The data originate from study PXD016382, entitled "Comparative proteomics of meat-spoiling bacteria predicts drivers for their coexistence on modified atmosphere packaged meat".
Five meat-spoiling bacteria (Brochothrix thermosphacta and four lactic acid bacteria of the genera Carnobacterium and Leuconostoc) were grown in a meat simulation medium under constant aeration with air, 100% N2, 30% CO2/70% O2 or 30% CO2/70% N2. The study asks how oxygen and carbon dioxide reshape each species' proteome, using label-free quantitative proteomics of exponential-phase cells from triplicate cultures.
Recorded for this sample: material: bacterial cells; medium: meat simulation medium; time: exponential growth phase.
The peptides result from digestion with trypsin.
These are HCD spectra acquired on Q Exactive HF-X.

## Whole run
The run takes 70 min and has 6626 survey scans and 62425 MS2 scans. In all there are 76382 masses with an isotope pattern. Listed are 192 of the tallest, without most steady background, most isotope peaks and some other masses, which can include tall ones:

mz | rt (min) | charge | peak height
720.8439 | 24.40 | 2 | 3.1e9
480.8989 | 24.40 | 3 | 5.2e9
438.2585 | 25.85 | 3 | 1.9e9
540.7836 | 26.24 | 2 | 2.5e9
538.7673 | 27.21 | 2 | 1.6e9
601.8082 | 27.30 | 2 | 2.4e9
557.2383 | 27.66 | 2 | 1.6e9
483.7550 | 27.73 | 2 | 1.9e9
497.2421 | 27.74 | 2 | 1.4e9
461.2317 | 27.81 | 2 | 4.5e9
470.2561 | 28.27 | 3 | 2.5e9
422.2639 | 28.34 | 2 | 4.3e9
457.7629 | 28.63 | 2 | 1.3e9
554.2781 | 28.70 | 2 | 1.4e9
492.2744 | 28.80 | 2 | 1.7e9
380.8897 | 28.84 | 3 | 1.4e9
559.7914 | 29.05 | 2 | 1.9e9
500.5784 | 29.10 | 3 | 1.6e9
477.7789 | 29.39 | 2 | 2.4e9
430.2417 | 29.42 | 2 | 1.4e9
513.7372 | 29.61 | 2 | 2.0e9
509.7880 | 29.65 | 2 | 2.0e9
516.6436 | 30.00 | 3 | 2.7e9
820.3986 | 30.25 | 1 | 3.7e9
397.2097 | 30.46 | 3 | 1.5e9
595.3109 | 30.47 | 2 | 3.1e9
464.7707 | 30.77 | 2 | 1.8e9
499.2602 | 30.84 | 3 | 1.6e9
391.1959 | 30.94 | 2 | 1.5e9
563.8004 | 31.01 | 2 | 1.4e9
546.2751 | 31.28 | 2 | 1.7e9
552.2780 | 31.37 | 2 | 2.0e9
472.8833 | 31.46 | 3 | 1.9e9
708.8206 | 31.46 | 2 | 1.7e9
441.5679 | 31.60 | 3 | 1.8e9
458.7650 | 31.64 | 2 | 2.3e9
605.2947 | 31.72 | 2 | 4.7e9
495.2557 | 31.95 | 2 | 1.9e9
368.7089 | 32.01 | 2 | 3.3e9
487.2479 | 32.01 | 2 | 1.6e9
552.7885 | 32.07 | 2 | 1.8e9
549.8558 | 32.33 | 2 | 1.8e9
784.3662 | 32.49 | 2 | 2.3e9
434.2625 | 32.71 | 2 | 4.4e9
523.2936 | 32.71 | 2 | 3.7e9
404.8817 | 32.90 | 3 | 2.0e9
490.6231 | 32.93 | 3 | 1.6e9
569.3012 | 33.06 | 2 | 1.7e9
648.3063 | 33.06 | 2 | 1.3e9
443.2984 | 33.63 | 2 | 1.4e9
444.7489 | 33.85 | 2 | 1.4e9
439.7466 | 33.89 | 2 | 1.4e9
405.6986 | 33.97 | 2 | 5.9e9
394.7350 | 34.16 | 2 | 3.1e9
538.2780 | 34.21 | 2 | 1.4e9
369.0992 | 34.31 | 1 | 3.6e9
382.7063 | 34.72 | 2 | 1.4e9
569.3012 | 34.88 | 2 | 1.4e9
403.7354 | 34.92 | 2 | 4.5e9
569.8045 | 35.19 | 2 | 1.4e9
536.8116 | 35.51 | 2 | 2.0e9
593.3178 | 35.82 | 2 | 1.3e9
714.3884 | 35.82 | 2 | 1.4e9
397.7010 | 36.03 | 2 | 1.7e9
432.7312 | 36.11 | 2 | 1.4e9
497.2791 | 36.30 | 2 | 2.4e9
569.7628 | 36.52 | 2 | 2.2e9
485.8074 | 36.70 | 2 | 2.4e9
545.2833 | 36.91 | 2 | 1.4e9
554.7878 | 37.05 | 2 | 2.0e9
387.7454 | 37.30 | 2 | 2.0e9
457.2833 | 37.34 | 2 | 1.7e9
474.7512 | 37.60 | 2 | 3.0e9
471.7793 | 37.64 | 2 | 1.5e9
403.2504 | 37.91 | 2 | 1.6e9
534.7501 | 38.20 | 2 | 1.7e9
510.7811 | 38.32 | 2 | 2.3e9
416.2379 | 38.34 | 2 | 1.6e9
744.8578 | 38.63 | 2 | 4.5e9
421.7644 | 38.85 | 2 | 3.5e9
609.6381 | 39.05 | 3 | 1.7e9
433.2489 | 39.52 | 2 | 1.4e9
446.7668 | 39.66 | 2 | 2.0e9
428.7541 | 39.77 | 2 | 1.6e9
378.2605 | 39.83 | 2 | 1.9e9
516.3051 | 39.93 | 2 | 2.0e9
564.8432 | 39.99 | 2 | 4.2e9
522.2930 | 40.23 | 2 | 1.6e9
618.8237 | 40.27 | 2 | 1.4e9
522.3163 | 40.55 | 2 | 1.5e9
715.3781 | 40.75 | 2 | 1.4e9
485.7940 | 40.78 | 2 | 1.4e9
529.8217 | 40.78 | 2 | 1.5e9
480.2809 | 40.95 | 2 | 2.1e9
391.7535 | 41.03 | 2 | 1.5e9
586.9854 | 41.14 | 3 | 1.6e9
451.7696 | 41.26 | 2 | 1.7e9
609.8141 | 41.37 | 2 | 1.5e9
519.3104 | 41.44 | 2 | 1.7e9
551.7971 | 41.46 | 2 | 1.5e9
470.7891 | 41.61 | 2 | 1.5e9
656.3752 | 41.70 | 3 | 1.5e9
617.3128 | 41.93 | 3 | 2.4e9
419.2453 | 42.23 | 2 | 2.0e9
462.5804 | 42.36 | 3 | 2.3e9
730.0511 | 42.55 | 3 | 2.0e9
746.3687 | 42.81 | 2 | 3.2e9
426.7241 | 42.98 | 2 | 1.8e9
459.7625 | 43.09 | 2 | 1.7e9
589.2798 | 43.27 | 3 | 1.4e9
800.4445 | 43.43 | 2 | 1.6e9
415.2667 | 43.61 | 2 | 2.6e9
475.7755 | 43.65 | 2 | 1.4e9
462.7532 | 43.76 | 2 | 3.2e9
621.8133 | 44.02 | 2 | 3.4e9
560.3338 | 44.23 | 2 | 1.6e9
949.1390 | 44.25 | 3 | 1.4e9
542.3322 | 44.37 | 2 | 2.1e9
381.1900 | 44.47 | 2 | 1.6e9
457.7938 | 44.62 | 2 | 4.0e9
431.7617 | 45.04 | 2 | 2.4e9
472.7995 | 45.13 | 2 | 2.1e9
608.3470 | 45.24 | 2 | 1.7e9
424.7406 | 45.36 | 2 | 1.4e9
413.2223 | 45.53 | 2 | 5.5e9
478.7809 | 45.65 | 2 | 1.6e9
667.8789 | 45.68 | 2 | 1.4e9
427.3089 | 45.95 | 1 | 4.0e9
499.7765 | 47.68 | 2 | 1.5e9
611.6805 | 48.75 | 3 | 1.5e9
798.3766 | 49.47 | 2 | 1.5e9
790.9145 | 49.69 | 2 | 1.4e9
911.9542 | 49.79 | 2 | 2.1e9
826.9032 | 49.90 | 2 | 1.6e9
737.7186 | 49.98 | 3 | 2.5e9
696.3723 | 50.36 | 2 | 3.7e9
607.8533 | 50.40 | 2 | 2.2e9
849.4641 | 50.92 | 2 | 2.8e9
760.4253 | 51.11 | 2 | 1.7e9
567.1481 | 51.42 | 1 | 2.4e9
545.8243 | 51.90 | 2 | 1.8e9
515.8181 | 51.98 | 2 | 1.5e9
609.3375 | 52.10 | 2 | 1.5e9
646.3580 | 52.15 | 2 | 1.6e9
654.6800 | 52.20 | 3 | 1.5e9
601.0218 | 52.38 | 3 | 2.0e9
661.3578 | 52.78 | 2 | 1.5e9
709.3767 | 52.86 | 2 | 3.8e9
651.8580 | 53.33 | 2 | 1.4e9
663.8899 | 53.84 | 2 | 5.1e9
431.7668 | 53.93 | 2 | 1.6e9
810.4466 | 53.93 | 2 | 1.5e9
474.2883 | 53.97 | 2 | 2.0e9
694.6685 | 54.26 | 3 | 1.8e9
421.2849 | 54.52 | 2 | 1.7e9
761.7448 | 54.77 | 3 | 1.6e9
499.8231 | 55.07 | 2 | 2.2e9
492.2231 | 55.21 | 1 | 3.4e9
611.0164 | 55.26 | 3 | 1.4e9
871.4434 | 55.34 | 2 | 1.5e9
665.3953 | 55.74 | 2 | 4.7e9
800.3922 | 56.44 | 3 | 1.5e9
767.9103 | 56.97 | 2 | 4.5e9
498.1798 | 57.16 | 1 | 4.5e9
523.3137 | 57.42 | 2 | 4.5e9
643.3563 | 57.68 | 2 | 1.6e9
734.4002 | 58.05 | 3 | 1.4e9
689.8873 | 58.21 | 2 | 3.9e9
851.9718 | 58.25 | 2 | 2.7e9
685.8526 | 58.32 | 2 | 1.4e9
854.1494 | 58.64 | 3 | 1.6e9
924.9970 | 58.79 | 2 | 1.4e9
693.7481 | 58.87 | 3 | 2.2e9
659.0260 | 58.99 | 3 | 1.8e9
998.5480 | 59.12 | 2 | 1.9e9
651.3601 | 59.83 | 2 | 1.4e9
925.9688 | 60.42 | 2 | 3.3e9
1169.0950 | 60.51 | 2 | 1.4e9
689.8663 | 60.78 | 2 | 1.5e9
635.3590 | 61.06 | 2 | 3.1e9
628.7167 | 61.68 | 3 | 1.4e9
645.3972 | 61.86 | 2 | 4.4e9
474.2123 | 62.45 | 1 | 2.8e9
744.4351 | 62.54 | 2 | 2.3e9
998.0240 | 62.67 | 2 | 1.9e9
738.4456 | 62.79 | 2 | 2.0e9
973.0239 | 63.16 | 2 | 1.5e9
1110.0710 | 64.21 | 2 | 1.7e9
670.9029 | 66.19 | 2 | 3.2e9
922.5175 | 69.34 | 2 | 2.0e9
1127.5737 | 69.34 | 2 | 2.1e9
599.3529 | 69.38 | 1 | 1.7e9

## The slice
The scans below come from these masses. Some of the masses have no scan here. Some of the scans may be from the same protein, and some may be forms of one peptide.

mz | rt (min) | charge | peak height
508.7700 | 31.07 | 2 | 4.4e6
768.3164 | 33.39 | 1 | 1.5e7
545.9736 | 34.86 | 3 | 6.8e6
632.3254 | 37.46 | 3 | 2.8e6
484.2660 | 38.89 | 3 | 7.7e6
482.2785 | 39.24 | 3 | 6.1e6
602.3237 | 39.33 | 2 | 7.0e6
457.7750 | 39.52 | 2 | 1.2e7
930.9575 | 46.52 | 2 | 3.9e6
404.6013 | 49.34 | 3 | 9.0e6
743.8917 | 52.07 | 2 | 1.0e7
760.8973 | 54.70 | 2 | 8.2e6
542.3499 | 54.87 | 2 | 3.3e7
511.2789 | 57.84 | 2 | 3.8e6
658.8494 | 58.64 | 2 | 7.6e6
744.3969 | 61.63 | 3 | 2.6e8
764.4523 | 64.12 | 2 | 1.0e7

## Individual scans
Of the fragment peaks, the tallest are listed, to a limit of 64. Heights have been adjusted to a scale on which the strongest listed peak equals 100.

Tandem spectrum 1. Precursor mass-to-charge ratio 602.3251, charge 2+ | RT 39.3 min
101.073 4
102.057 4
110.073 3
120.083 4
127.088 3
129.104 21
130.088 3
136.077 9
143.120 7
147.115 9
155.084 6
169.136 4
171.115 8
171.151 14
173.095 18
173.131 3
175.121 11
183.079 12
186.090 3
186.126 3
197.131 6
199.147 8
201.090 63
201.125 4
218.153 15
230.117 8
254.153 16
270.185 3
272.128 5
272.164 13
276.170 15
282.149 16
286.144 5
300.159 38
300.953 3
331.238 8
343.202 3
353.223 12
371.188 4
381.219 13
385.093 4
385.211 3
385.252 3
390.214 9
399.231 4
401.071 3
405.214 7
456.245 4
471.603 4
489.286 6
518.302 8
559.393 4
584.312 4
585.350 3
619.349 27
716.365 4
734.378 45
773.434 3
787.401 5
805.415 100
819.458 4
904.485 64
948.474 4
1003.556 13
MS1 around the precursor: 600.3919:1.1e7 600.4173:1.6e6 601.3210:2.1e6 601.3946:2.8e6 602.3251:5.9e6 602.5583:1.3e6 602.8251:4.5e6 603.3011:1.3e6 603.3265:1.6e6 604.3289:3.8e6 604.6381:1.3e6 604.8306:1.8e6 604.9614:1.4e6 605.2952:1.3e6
Plausible peptides:
1. EAVVADTLETR, 99%
Source protein: Ribonuclease M5 (rnmV, A0AAW9JRD6)
Annotation:
- a1, 102.06
- int(AV-CO), 143.12
- int(AV), 171.12
- int(VV-CO), 171.15
- a2, 173.10
- y1, 175.12
- b2-H2O, 183.08
- int(VV), 199.15
- b2, 201.09
- int(AVV), 270.19
- a3, 272.16
- y2, 276.17
- b3-H2O, 282.15
- int(VAD), 286.14
- b3, 300.16
- b4-H2O, 381.22
- int(VVAD), 385.21
- b4, 399.23
- y3, 405.21
- y4, 518.30
- y5, 619.35
- y6-H2O, 716.37
- y6, 734.38
- y7-H2O, 787.40
- y7, 805.42
- y8, 904.49
- y9, 1003.56

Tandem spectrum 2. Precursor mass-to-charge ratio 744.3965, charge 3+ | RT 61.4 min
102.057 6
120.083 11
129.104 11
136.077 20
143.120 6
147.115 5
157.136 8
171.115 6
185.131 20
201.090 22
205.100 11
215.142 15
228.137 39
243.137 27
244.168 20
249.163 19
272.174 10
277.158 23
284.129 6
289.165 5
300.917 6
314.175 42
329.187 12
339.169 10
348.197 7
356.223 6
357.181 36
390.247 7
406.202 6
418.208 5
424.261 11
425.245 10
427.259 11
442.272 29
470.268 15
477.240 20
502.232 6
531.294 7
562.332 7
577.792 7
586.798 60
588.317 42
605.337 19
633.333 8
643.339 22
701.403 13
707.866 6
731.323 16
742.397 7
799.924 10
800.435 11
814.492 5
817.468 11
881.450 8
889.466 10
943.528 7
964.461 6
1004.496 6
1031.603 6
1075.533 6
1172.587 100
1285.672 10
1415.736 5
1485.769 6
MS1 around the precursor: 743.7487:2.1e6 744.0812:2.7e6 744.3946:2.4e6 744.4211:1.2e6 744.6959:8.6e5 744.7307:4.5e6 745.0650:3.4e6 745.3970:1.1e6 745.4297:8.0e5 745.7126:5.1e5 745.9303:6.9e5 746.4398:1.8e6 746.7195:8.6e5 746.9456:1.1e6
Plausible peptides:
1. GGLELYLAELPADFHYPTPK, 99%
Source protein: 8-oxo-dGTP diphosphatase (RAK27_05545, A0AAW9JRH2)
Annotation:
- imm(E), 102.06
- imm(F), 120.08
- y1-H2O, 129.10
- imm(Y), 136.08
- int(GL-CO), 143.12
- y1, 147.12
- int(LA-CO), 157.14
- int(GL), 171.12
- int(LA), 185.13
- int(AE), 201.09
- int(LE-CO), 215.14
- b3, 228.14
- int(LE), 243.14
- y2, 244.17
- int(LY-CO), 249.16
- int(LY), 277.16
- int(PAD), 284.13
- int(LAE), 314.18
- a4, 329.19
- b4-H2O, 339.17
- int(YLA), 348.20
- int(LEL), 356.22
- b4, 357.18
- int(ELY), 406.20
- y4-H2O, 424.26
- y4-NH3, 425.25
- int(LAEL), 427.26
- y4, 442.27
- b5, 470.27
- int(YLAE), 477.24
- y10-H2O^2, 577.79
- y10^2, 586.80
- y5, 605.34
- b6, 633.33
- y11^2, 643.34
- y12^2, 707.87
- int(PADFHY), 731.32
- y6, 742.40
- y14^2, 799.92
- y15^2, 881.45
- y7, 889.47
- y8, 1004.50
- y9, 1075.53
- y10, 1172.59
- y11, 1285.67

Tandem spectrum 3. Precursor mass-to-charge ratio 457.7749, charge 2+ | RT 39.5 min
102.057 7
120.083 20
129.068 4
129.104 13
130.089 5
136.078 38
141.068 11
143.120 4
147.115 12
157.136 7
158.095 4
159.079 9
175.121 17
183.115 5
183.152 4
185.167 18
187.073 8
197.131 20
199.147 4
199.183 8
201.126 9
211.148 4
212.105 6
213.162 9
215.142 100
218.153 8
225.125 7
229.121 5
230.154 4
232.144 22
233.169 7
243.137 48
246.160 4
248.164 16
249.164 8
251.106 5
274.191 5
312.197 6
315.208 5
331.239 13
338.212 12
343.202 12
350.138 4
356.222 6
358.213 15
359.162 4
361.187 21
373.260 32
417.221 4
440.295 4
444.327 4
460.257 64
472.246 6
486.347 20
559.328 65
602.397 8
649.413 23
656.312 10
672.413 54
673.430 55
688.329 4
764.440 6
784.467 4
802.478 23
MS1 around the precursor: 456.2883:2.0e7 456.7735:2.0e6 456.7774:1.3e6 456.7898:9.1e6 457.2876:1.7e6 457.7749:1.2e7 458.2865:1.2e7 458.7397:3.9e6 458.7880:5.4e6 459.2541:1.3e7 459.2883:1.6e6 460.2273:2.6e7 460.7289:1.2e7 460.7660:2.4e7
Plausible peptides:
1. EIIVVEGR, 98%
Source protein: Ribonuclease M5 (rnmV, A0AAW9JRD6)
Annotation:
- a1, 102.06
- y1-NH3, 158.10
- int(EG-CO), 159.08
- y1, 175.12
- int(IV-CO), 185.17
- int(EG), 187.07
- int(VV), 199.15
- int(VE-CO), 201.13
- int(IV), 213.16
- a2, 215.14
- b2-H2O, 225.13
- int(VE), 229.12
- y2, 232.14
- b2, 243.14
- b3-H2O, 338.21
- b3, 356.22
- y3, 361.19
- y4, 460.26
- y5, 559.33
- y6, 672.41
Looks chimeric with: IEASAIIAK, 2+, precursor 458.29. Ions: y1 147.12, y2 218.15, y3 331.24, y4 444.33, b5 472.25, y6 602.40, y7 673.43, y8 802.48

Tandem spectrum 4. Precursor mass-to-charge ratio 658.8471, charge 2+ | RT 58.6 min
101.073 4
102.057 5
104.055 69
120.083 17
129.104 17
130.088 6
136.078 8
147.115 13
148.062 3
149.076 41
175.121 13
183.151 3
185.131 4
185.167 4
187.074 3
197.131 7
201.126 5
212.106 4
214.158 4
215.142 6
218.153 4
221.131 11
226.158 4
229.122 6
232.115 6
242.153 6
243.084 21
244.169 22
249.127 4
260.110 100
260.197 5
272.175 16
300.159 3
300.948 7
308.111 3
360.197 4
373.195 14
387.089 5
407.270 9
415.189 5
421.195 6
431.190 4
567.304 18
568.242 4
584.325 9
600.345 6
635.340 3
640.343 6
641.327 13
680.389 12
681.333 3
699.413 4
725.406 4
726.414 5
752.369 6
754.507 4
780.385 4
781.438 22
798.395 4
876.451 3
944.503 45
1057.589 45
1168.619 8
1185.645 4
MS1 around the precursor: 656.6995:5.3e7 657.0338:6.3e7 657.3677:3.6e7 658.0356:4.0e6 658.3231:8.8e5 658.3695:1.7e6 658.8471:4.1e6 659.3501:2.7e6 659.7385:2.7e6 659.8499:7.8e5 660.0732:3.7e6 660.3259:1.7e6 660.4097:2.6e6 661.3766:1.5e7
Plausible peptides:
1. MQIYTLC(cam)FLK, 99%
Source protein: 8-oxo-dGTP diphosphatase (RAK27_05545, A0AAW9JRH2)
Annotation:
- imm(Q), 101.07
- imm(M), 104.06
- imm(F), 120.08
- y1-H2O, 129.10
- y1-NH3, 130.09
- imm(Y), 136.08
- y1, 147.12
- int(TL-H2O), 197.13
- int(QI-CO), 214.16
- int(TL), 215.14
- a2, 232.12
- int(QI), 242.15
- b2-NH3, 243.08
- b2, 260.11
- y2, 260.20
- int(C(cam)F), 308.11
- b3, 373.20
- y3, 407.27
- int(LC(cam)F), 421.20
- y4, 567.30
- y9-H2O^2, 584.33
- y5, 680.39
- y6, 781.44
- y7, 944.50
- y8, 1057.59
- y9-NH3, 1168.62
- y9, 1185.65

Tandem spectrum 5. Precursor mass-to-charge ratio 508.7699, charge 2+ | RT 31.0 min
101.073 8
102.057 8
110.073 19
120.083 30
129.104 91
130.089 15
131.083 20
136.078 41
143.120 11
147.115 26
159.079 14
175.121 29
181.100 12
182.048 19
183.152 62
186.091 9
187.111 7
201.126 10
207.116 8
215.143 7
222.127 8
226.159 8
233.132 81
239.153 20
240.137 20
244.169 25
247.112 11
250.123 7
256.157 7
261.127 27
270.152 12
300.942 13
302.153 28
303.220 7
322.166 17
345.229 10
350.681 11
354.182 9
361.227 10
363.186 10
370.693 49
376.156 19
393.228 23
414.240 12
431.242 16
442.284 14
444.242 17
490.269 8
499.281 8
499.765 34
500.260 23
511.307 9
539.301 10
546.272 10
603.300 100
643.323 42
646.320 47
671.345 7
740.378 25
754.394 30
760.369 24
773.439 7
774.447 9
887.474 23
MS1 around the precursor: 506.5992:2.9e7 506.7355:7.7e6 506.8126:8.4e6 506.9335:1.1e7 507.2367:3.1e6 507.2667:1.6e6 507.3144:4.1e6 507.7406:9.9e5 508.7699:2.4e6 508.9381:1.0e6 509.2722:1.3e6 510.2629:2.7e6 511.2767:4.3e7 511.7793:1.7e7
Plausible peptides:
1. QKNPWMGR, 55%
2. none of these, 45%
Source protein: 8-oxo-dGTP diphosphatase (RAK27_05545, A0AAW9JRH2), if the peptide is right
Annotation:
- a1, 101.07
- y1, 175.12
- b2-H2O, 239.15
- b2-NH3, 240.14
- b3-NH3, 354.18
- y3, 363.19
- y5, 646.32
- y6, 760.37

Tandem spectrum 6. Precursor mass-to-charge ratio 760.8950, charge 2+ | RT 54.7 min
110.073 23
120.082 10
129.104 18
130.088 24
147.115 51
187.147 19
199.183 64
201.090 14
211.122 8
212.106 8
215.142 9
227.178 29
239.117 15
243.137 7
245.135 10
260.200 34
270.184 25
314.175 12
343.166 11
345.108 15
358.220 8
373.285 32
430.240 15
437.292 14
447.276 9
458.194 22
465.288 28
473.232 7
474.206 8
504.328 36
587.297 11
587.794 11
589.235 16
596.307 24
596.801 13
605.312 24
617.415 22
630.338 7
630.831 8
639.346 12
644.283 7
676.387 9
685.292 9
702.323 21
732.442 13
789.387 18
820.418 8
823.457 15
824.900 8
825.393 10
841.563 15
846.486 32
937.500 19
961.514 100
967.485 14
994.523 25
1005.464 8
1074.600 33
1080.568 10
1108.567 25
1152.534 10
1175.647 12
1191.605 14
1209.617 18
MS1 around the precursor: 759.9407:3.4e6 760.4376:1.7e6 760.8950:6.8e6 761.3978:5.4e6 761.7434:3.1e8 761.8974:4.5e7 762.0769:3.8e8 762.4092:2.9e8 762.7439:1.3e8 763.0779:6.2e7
Plausible peptides:
1. GVIVFTDPDFPGEK, 90%
Source protein: Ribonuclease M5 (rnmV, A0AAW9JRD6)
Annotation:
- imm(F), 120.08
- a2, 129.10
- y1-NH3, 130.09
- y1, 147.12
- b3, 270.18
- y4, 430.24
- y7, 789.39
- y9, 1005.46
- y10, 1152.53
Looks chimeric with: IITHPNFNGNTLDNDIMLIK, 3+, precursor 761.74. Ions: b2 227.18, y2 260.20, y3 373.29, b4 465.29, y4 504.33, y5 617.42, b6 676.39, y6 732.44, b7 823.46, y7 846.49, b8 937.50, y8 961.51, b9 994.52, y9 1074.60, b10 1108.57, y10 1175.65, b11 1209.62

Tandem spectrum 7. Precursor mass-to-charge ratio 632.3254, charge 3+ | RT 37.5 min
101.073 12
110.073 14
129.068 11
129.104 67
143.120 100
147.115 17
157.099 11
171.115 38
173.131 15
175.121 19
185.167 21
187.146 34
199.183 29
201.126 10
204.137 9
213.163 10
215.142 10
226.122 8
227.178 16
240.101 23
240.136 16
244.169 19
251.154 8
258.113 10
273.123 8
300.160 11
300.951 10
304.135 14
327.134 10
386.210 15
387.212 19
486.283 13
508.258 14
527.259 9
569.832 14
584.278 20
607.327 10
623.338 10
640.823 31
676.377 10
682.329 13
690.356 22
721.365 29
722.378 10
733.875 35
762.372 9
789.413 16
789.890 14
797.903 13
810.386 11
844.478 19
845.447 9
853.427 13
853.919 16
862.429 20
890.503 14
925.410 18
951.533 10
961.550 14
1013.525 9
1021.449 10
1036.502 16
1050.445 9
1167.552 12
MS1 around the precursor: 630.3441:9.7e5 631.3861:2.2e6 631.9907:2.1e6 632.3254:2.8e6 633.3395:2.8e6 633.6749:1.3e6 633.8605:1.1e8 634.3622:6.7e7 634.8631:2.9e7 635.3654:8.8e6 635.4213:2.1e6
Plausible peptides:
1. GIEQSVLNKDQSQYER picked at isotope +1, 99%
Source protein: Uncharacterized protein (RAK27_02155, A0AAW9JLP6)
Annotation:
- imm(Q), 101.07
- a2, 143.12
- b2, 171.12
- y1, 175.12
- b3, 300.16
- y8^2, 527.26
- y9^2, 584.28
- y10^2, 640.82
- y5, 682.33
- y11^2, 690.36
- y12^2, 733.88
- y13^2, 797.90
- y6, 810.39
- y14-H2O^2, 853.43
- y14-NH3^2, 853.92
- y14^2, 862.43
- y7, 925.41
- b9-H2O, 951.53
- y9, 1167.55

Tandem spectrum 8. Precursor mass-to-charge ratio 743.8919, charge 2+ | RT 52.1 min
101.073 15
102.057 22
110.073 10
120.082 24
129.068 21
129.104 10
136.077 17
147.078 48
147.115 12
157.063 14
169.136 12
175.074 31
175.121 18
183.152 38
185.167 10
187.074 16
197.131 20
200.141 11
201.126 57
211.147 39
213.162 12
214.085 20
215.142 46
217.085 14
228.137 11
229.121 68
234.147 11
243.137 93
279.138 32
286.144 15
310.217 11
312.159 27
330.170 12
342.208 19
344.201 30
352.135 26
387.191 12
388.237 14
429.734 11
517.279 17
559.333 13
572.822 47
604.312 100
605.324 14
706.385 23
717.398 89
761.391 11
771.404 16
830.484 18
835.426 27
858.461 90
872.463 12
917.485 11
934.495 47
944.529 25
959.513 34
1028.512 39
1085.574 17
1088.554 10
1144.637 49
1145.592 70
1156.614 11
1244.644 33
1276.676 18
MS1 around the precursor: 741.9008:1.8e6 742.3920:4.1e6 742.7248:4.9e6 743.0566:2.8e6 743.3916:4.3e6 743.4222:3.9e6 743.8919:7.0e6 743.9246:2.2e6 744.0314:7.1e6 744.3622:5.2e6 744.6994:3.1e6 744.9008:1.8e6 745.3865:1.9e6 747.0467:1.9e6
Plausible peptides:
1. IEVGETPLEC(cam)ALR, 99%
Source protein: 8-oxo-dGTP diphosphatase (RAK27_05545, A0AAW9JRH2)
Annotation:
- imm(E), 102.06
- y1, 175.12
- a2, 215.14
- b2, 243.14
- int(EVG), 286.14
- b3, 342.21
- int(VGET), 387.19
- y7^2, 429.73
- y7, 858.46
- y8, 959.51
- y9, 1088.55
- y11, 1244.64
Looks chimeric with: DTLAGGVYFASAVSK, 2+, precursor 743.39. Ions: y1 147.12, b2 217.09, y2 234.15, b3 330.17, y8 872.46, y11 1085.57, y12 1156.61

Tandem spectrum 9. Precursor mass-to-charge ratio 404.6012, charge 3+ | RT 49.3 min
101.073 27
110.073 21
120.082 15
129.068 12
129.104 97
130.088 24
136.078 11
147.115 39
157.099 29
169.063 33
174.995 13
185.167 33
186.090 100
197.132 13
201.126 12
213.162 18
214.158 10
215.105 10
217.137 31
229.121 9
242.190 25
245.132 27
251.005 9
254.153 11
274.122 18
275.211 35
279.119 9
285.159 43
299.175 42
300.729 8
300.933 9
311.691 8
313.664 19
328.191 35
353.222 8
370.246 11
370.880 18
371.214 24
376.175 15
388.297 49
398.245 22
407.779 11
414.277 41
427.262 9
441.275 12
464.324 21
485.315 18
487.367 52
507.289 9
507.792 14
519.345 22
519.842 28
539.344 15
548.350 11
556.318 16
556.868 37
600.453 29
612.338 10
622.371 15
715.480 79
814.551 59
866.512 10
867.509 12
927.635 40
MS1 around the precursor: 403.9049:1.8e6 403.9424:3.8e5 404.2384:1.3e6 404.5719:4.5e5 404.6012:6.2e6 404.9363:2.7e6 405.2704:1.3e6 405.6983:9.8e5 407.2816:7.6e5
Plausible peptides:
1. VGQLVDIVLKK, 99%
Source protein: YwbE family protein (RAK27_14870, A0AAW9KCY1)
Annotation:
- imm(Q), 101.07
- a2, 129.10
- y1-NH3, 130.09
- y1, 147.12
- b2, 157.10
- int(LV-CO), 185.17
- int(GQ), 186.09
- int(DI-CO), 201.13
- int(LV), 213.16
- int(VD), 215.11
- int(DI), 229.12
- int(LK), 242.19
- y2, 275.21
- b3, 285.16
- int(GQL), 299.18
- y5^2, 300.73
- int(LVD), 328.19
- y3, 388.30
- b4, 398.25
- y7^2, 407.78
- int(VDIV), 427.26
- int(LVDI), 441.28
- y8^2, 464.32
- y4, 487.37
- y9-H2O^2, 519.35
- y9-NH3^2, 519.84
- y10-NH3^2, 548.35
- y10^2, 556.87
- y5, 600.45
- b6, 612.34
- y6, 715.48
- y7, 814.55
- y8, 927.64

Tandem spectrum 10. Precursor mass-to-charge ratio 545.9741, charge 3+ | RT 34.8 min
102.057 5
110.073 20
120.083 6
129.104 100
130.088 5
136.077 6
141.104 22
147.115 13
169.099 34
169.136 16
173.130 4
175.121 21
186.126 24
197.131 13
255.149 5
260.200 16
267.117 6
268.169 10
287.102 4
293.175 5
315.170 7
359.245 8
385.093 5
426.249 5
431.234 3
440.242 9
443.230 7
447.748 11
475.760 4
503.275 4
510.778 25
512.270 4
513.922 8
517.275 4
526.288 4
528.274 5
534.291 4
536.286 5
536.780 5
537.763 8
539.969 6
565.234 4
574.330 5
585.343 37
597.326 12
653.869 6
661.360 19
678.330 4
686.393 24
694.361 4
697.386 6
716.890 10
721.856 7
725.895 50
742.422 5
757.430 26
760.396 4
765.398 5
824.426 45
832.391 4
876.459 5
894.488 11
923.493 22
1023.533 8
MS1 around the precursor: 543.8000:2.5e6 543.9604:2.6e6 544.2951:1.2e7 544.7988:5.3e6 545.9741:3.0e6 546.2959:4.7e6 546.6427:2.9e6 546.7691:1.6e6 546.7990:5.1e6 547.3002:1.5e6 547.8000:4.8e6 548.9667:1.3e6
Plausible peptides:
1. GKGSLGIEHATPEAIR, 99%
Source protein: Ribonuclease M5 (rnmV, A0AAW9JRD6)
Annotation:
- imm(E), 102.06
- imm(H), 110.07
- b2-NH3, 169.10
- y1, 175.12
- b2, 186.13
- y5^2, 293.18
- int(GSLG), 315.17
- y3, 359.25
- b9-H2O^2, 431.23
- b9^2, 440.24
- y8^2, 447.75
- b10^2, 475.76
- y9^2, 512.27
- b11-H2O^2, 517.28
- b11^2, 526.29
- p-H2O^3, 539.97
- y5, 585.34
- y11^2, 597.33
- y12^2, 653.87
- y6, 686.39
- y13^2, 697.39
- y14-H2O^2, 716.89
- y14^2, 725.90
- b8, 742.42
- y7, 757.43
- y8, 894.49
- y9, 1023.53

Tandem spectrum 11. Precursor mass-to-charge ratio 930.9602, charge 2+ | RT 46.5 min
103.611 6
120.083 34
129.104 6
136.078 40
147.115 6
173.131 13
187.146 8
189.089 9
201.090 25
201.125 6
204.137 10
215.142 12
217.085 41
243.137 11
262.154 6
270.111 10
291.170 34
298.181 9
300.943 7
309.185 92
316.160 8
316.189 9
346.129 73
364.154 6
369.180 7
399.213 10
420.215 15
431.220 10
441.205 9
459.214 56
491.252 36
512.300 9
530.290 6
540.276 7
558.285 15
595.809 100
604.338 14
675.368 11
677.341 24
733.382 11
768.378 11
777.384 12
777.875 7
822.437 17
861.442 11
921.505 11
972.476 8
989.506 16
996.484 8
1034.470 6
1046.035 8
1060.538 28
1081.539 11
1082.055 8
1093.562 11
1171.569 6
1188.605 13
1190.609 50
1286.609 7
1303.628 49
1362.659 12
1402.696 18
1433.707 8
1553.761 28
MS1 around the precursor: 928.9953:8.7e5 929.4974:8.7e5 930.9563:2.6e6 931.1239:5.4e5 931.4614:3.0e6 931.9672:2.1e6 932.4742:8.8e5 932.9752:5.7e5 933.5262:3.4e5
Plausible peptides:
1. SEELVDQAQQEIAESGK, 99%
Source protein: Uncharacterized protein (RAK27_02155, A0AAW9JLP6)
Annotation:
- y1-H2O, 129.10
- y1, 147.12
- a2, 189.09
- int(AE), 201.09
- y2, 204.14
- int(EL-CO), 215.14
- b2, 217.09
- int(EL), 243.14
- y3, 291.17
- b3, 346.13
- y4, 420.22
- y8^2, 431.22
- b4-H2O, 441.21
- b4, 459.21
- y5, 491.25
- a5, 530.29
- b5-H2O, 540.28
- b5, 558.29
- y6, 604.34
- y7, 733.38
- y8, 861.44
- y9-NH3, 972.48
- y9, 989.51
- y10, 1060.54
- y11-NH3, 1171.57
- y11, 1188.61
- y12-NH3, 1286.61
- y12, 1303.63
- y13, 1402.70

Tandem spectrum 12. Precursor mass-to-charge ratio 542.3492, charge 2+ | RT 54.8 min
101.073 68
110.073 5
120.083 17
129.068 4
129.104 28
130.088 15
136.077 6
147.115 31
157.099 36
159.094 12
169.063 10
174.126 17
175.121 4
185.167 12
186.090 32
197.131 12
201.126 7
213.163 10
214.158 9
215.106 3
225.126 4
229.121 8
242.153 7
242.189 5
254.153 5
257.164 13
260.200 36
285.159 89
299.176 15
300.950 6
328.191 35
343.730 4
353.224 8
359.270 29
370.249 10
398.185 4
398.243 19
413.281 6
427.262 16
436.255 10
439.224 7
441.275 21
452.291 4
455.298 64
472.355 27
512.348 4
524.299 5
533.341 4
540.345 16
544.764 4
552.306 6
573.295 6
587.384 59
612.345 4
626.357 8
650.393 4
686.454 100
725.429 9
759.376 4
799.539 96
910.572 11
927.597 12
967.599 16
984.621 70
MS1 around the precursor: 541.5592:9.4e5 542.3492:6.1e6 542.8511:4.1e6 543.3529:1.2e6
Relative to scan 9, the neutral mass is about 128.10 Da lighter. The peaks in common include scan 9's b2, b3, b4, b6 and y1. Shifted by that mass: scan 9's y3 to 260.20 (y2 here), y4 to 359.27 (y3 here), y5 to 472.36 (y4 here), y6 to 587.38 (y5 here), y7 to 686.45 (y6 here).
Plausible peptides:
1. VGQLVDIVLK, 99%
Source protein: YwbE family protein (RAK27_14870, A0AAW9KCY1)
Annotation:
- imm(Q), 101.07
- a2, 129.10
- y1-NH3, 130.09
- y1, 147.12
- b2, 157.10
- int(LV-CO), 185.17
- int(GQ), 186.09
- int(DI-CO), 201.13
- int(LV), 213.16
- int(QL-CO), 214.16
- int(VD), 215.11
- int(DI), 229.12
- int(QL), 242.15
- y2-H2O, 242.19
- a3, 257.16
- y2, 260.20
- b3, 285.16
- int(GQL), 299.18
- int(LVD), 328.19
- y6^2, 343.73
- y3, 359.27
- a4, 370.25
- b4, 398.24
- int(VDIV), 427.26
- int(LVDI), 441.28
- y8-H2O^2, 455.30
- y4, 472.36
- p-H2O^2, 533.34
- y5, 587.38
- b6, 612.35
- y6, 686.45
- b7, 725.43
- y7, 799.54
- y8-NH3, 910.57
- y8, 927.60
- y9-NH3, 967.60
- y9, 984.62

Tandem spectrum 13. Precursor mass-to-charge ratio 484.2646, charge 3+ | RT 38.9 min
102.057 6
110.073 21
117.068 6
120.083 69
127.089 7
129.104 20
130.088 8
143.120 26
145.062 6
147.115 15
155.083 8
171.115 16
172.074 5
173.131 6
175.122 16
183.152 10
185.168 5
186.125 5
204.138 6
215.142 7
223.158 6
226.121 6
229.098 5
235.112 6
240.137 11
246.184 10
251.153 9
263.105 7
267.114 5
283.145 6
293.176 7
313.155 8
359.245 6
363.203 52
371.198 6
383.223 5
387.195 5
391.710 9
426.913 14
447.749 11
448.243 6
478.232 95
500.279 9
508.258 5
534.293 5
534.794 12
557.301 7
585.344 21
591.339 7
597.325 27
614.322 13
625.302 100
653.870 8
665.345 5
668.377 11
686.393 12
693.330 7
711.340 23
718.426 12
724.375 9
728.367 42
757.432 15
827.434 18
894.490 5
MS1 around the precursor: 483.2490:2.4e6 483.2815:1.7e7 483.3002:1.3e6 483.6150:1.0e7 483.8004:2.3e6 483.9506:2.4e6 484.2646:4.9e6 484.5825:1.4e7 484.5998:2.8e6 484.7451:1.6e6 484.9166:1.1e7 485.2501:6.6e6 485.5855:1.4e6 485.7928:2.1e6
Relative to scan 10, this peptide measures about 185.13 Da lighter. The peaks in common include that scan's y5, y5^2, y6, y7, y8, y8^2, y11^2 and y12^2. Shifted by that mass: scan 10's b8 to 557.30 (b6 here).
Plausible peptides:
1. GSLGIEHATPEAIR, 99%
Source protein: Ribonuclease M5 (rnmV, A0AAW9JRD6)
Annotation:
- imm(E), 102.06
- imm(H), 110.07
- a2, 117.07
- b2, 145.06
- y1, 175.12
- b3-H2O, 240.14
- y5^2, 293.18
- y3, 359.25
- y8^2, 447.75
- b6, 557.30
- y5, 585.34
- y11^2, 597.33
- y12^2, 653.87
- y6-H2O, 668.38
- y6, 686.39
- y7, 757.43
- y8, 894.49
Looks chimeric with: KEELGGNVFDSTR, 3+, precursor 484.58. Ions: y3 363.20, b3 387.20, y4 478.23, b4 500.28, b6 614.32, y5 625.30, y6 724.38, b7 728.37, b8 827.43

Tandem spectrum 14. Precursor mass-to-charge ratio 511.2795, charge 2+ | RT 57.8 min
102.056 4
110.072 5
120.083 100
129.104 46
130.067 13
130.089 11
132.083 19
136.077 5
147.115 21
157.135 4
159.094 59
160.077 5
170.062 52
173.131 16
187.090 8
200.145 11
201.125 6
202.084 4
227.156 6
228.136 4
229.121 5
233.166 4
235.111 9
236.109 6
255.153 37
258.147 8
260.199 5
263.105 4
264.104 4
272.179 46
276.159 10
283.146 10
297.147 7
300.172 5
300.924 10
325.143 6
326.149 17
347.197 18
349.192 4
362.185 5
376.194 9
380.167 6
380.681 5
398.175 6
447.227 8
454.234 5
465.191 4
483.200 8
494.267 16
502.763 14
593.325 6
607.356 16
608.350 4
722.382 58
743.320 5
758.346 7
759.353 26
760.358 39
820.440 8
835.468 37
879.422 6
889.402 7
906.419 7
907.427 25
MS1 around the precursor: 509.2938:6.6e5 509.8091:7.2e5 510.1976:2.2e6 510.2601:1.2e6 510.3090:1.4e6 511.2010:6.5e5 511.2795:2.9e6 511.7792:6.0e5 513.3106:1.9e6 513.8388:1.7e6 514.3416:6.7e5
Plausible peptides:
1. IDWIFAEK, 99%
Source protein: 8-oxo-dGTP diphosphatase (RAK27_05545, A0AAW9JRH2)
Annotation:
- imm(E), 102.06
- imm(F), 120.08
- y1-H2O, 129.10
- y1-NH3, 130.09
- y1, 147.12
- imm(W), 159.09
- a2, 201.13
- b2, 229.12
- y2-H2O, 258.15
- y2, 276.16
- y3, 347.20
- y4, 494.27
- p-NH3^2, 502.76
- y5, 607.36

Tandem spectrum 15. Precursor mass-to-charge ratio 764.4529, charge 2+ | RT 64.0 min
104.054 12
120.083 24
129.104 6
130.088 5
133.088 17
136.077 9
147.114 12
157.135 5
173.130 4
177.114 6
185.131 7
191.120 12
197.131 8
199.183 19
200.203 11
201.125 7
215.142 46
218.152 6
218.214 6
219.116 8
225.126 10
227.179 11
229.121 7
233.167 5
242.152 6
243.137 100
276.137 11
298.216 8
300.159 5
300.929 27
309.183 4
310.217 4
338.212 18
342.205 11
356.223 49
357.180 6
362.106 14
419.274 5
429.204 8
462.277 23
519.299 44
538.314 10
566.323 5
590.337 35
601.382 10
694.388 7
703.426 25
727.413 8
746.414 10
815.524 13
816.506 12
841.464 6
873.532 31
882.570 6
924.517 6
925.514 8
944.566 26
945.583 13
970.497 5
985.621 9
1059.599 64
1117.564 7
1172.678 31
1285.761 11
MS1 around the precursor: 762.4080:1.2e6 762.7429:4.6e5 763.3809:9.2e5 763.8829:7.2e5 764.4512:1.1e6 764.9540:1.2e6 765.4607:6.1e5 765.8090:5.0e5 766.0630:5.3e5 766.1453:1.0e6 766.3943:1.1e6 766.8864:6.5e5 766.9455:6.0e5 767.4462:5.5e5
Plausible peptides:
1. ELLIDAGLLAGPFAK, 99%
Source protein: Ribonuclease M5 (rnmV, A0AAW9JRD6)
Annotation:
- imm(F), 120.08
- y1-H2O, 129.10
- y1-NH3, 130.09
- y1, 147.11
- int(LA-CO), 157.14
- int(LA), 185.13
- int(FA-CO), 191.12
- int(LL-CO), 199.18
- y2-NH3, 201.13
- a2, 215.14
- y2, 218.15
- int(FA), 219.12
- b2-H2O, 225.13
- int(LL), 227.18
- int(ID), 229.12
- int(AGL), 242.15
- b2, 243.14
- int(LLA), 298.22
- int(IDA), 300.16
- b3-H2O, 338.21
- int(LID), 342.21
- b3, 356.22
- int(IDAG), 357.18
- y4, 462.28
- y5, 519.30
- b5-H2O, 566.32
- y6, 590.34
- b7-H2O, 694.39
- y7, 703.43
- y8, 816.51
- y9, 873.53
- y10, 944.57
- y11, 1059.60
- y12, 1172.68
- y13, 1285.76

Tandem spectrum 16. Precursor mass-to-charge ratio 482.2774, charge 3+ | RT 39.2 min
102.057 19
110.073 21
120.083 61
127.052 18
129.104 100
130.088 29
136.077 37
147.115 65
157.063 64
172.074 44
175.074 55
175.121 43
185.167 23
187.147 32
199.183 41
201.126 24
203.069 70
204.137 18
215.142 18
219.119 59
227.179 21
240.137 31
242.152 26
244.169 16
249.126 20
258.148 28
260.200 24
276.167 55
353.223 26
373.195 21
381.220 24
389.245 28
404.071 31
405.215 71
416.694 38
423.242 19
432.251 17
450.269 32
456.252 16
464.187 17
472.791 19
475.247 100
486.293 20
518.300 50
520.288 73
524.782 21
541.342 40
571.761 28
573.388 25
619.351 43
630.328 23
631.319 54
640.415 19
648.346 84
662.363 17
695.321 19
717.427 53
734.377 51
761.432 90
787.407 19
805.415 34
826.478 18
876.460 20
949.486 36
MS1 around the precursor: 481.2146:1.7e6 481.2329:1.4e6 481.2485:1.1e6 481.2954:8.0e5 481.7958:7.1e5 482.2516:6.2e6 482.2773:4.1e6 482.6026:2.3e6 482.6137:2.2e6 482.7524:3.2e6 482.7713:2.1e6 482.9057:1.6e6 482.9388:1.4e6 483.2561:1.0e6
Against scan 1, this peptide measures about 241.17 Da heavier. Shared peaks include that scan's y1, y2, y3, y4, y5, y6 and y7. Shifted by that mass: that scan's b3 to 541.34 (b5 here), b4 to 640.42 (b6 here).
Plausible peptides:
1. IKEAVVADTLETR, 99%
Source protein: Ribonuclease M5 (rnmV, A0AAW9JRD6)
Annotation:
- imm(E), 102.06
- y1, 175.12
- y2, 276.17
- b3-H2O, 353.22
- y3, 405.22
- y4, 518.30
- b5, 541.34
- y5, 619.35
- b6, 640.42
- y6, 734.38
- y7-H2O, 787.41
- y7, 805.42
- b8, 826.48

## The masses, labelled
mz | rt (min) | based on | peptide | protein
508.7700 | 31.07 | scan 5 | QKNPWMGR (uncertain) | 8-oxo-dGTP diphosphatase (A0AAW9JRH2), if the peptide is right
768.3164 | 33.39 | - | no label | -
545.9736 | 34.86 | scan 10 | GKGSLGIEHATPEAIR | rnmV
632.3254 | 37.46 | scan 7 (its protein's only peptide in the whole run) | GIEQSVLNKDQSQYER picked at isotope +1 | Uncharacterized protein (A0AAW9JLP6) (rests on one peptide)
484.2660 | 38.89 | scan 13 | GSLGIEHATPEAIR | rnmV
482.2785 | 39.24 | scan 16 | IKEAVVADTLETR | rnmV
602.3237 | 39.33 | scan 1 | EAVVADTLETR | rnmV
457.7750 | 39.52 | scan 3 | EIIVVEGR | rnmV
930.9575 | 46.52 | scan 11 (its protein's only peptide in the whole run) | SEELVDQAQQEIAESGK | Uncharacterized protein (A0AAW9JLP6) (rests on one peptide)
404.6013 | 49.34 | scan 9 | VGQLVDIVLKK | YwbE family protein (A0AAW9KCY1)
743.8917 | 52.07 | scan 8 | IEVGETPLEC(cam)ALR | 8-oxo-dGTP diphosphatase (A0AAW9JRH2)
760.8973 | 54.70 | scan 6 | GVIVFTDPDFPGEK | rnmV
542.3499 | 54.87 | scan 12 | VGQLVDIVLK | YwbE family protein (A0AAW9KCY1)
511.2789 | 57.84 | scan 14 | IDWIFAEK | 8-oxo-dGTP diphosphatase (A0AAW9JRH2)
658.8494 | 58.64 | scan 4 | MQIYTLC(cam)FLK | 8-oxo-dGTP diphosphatase (A0AAW9JRH2)
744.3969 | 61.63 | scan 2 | GGLELYLAELPADFHYPTPK | 8-oxo-dGTP diphosphatase (A0AAW9JRH2)
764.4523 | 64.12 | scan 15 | ELLIDAGLLAGPFAK | rnmV

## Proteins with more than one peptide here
- Scans 1, 3, 6, 10, 13, 15 and 16: 7 peptides of Ribonuclease M5 (rnmV, A0AAW9JRD6). These scans cover residues 6-13, 19-31, 51-64, 90-105 and 125-139 of its 188 residues.
- Scans 2, 4, 8 and 14: 4 peptides of 8-oxo-dGTP diphosphatase (RAK27_05545, A0AAW9JRH2). These scans cover residues 1-10, 36-48, 77-96 and 108-115 of its 156 residues. Scan 5 may belong here too.
- Scans 7 and 11: 2 peptides of Uncharacterized protein (RAK27_02155, A0AAW9JLP6). These scans cover residues 42-57 and 75-91 of its 118 residues.
- Scans 9 and 12: 2 peptides of YwbE family protein (RAK27_14870, A0AAW9KCY1). These scans cover residues 11-21 of its 66 residues.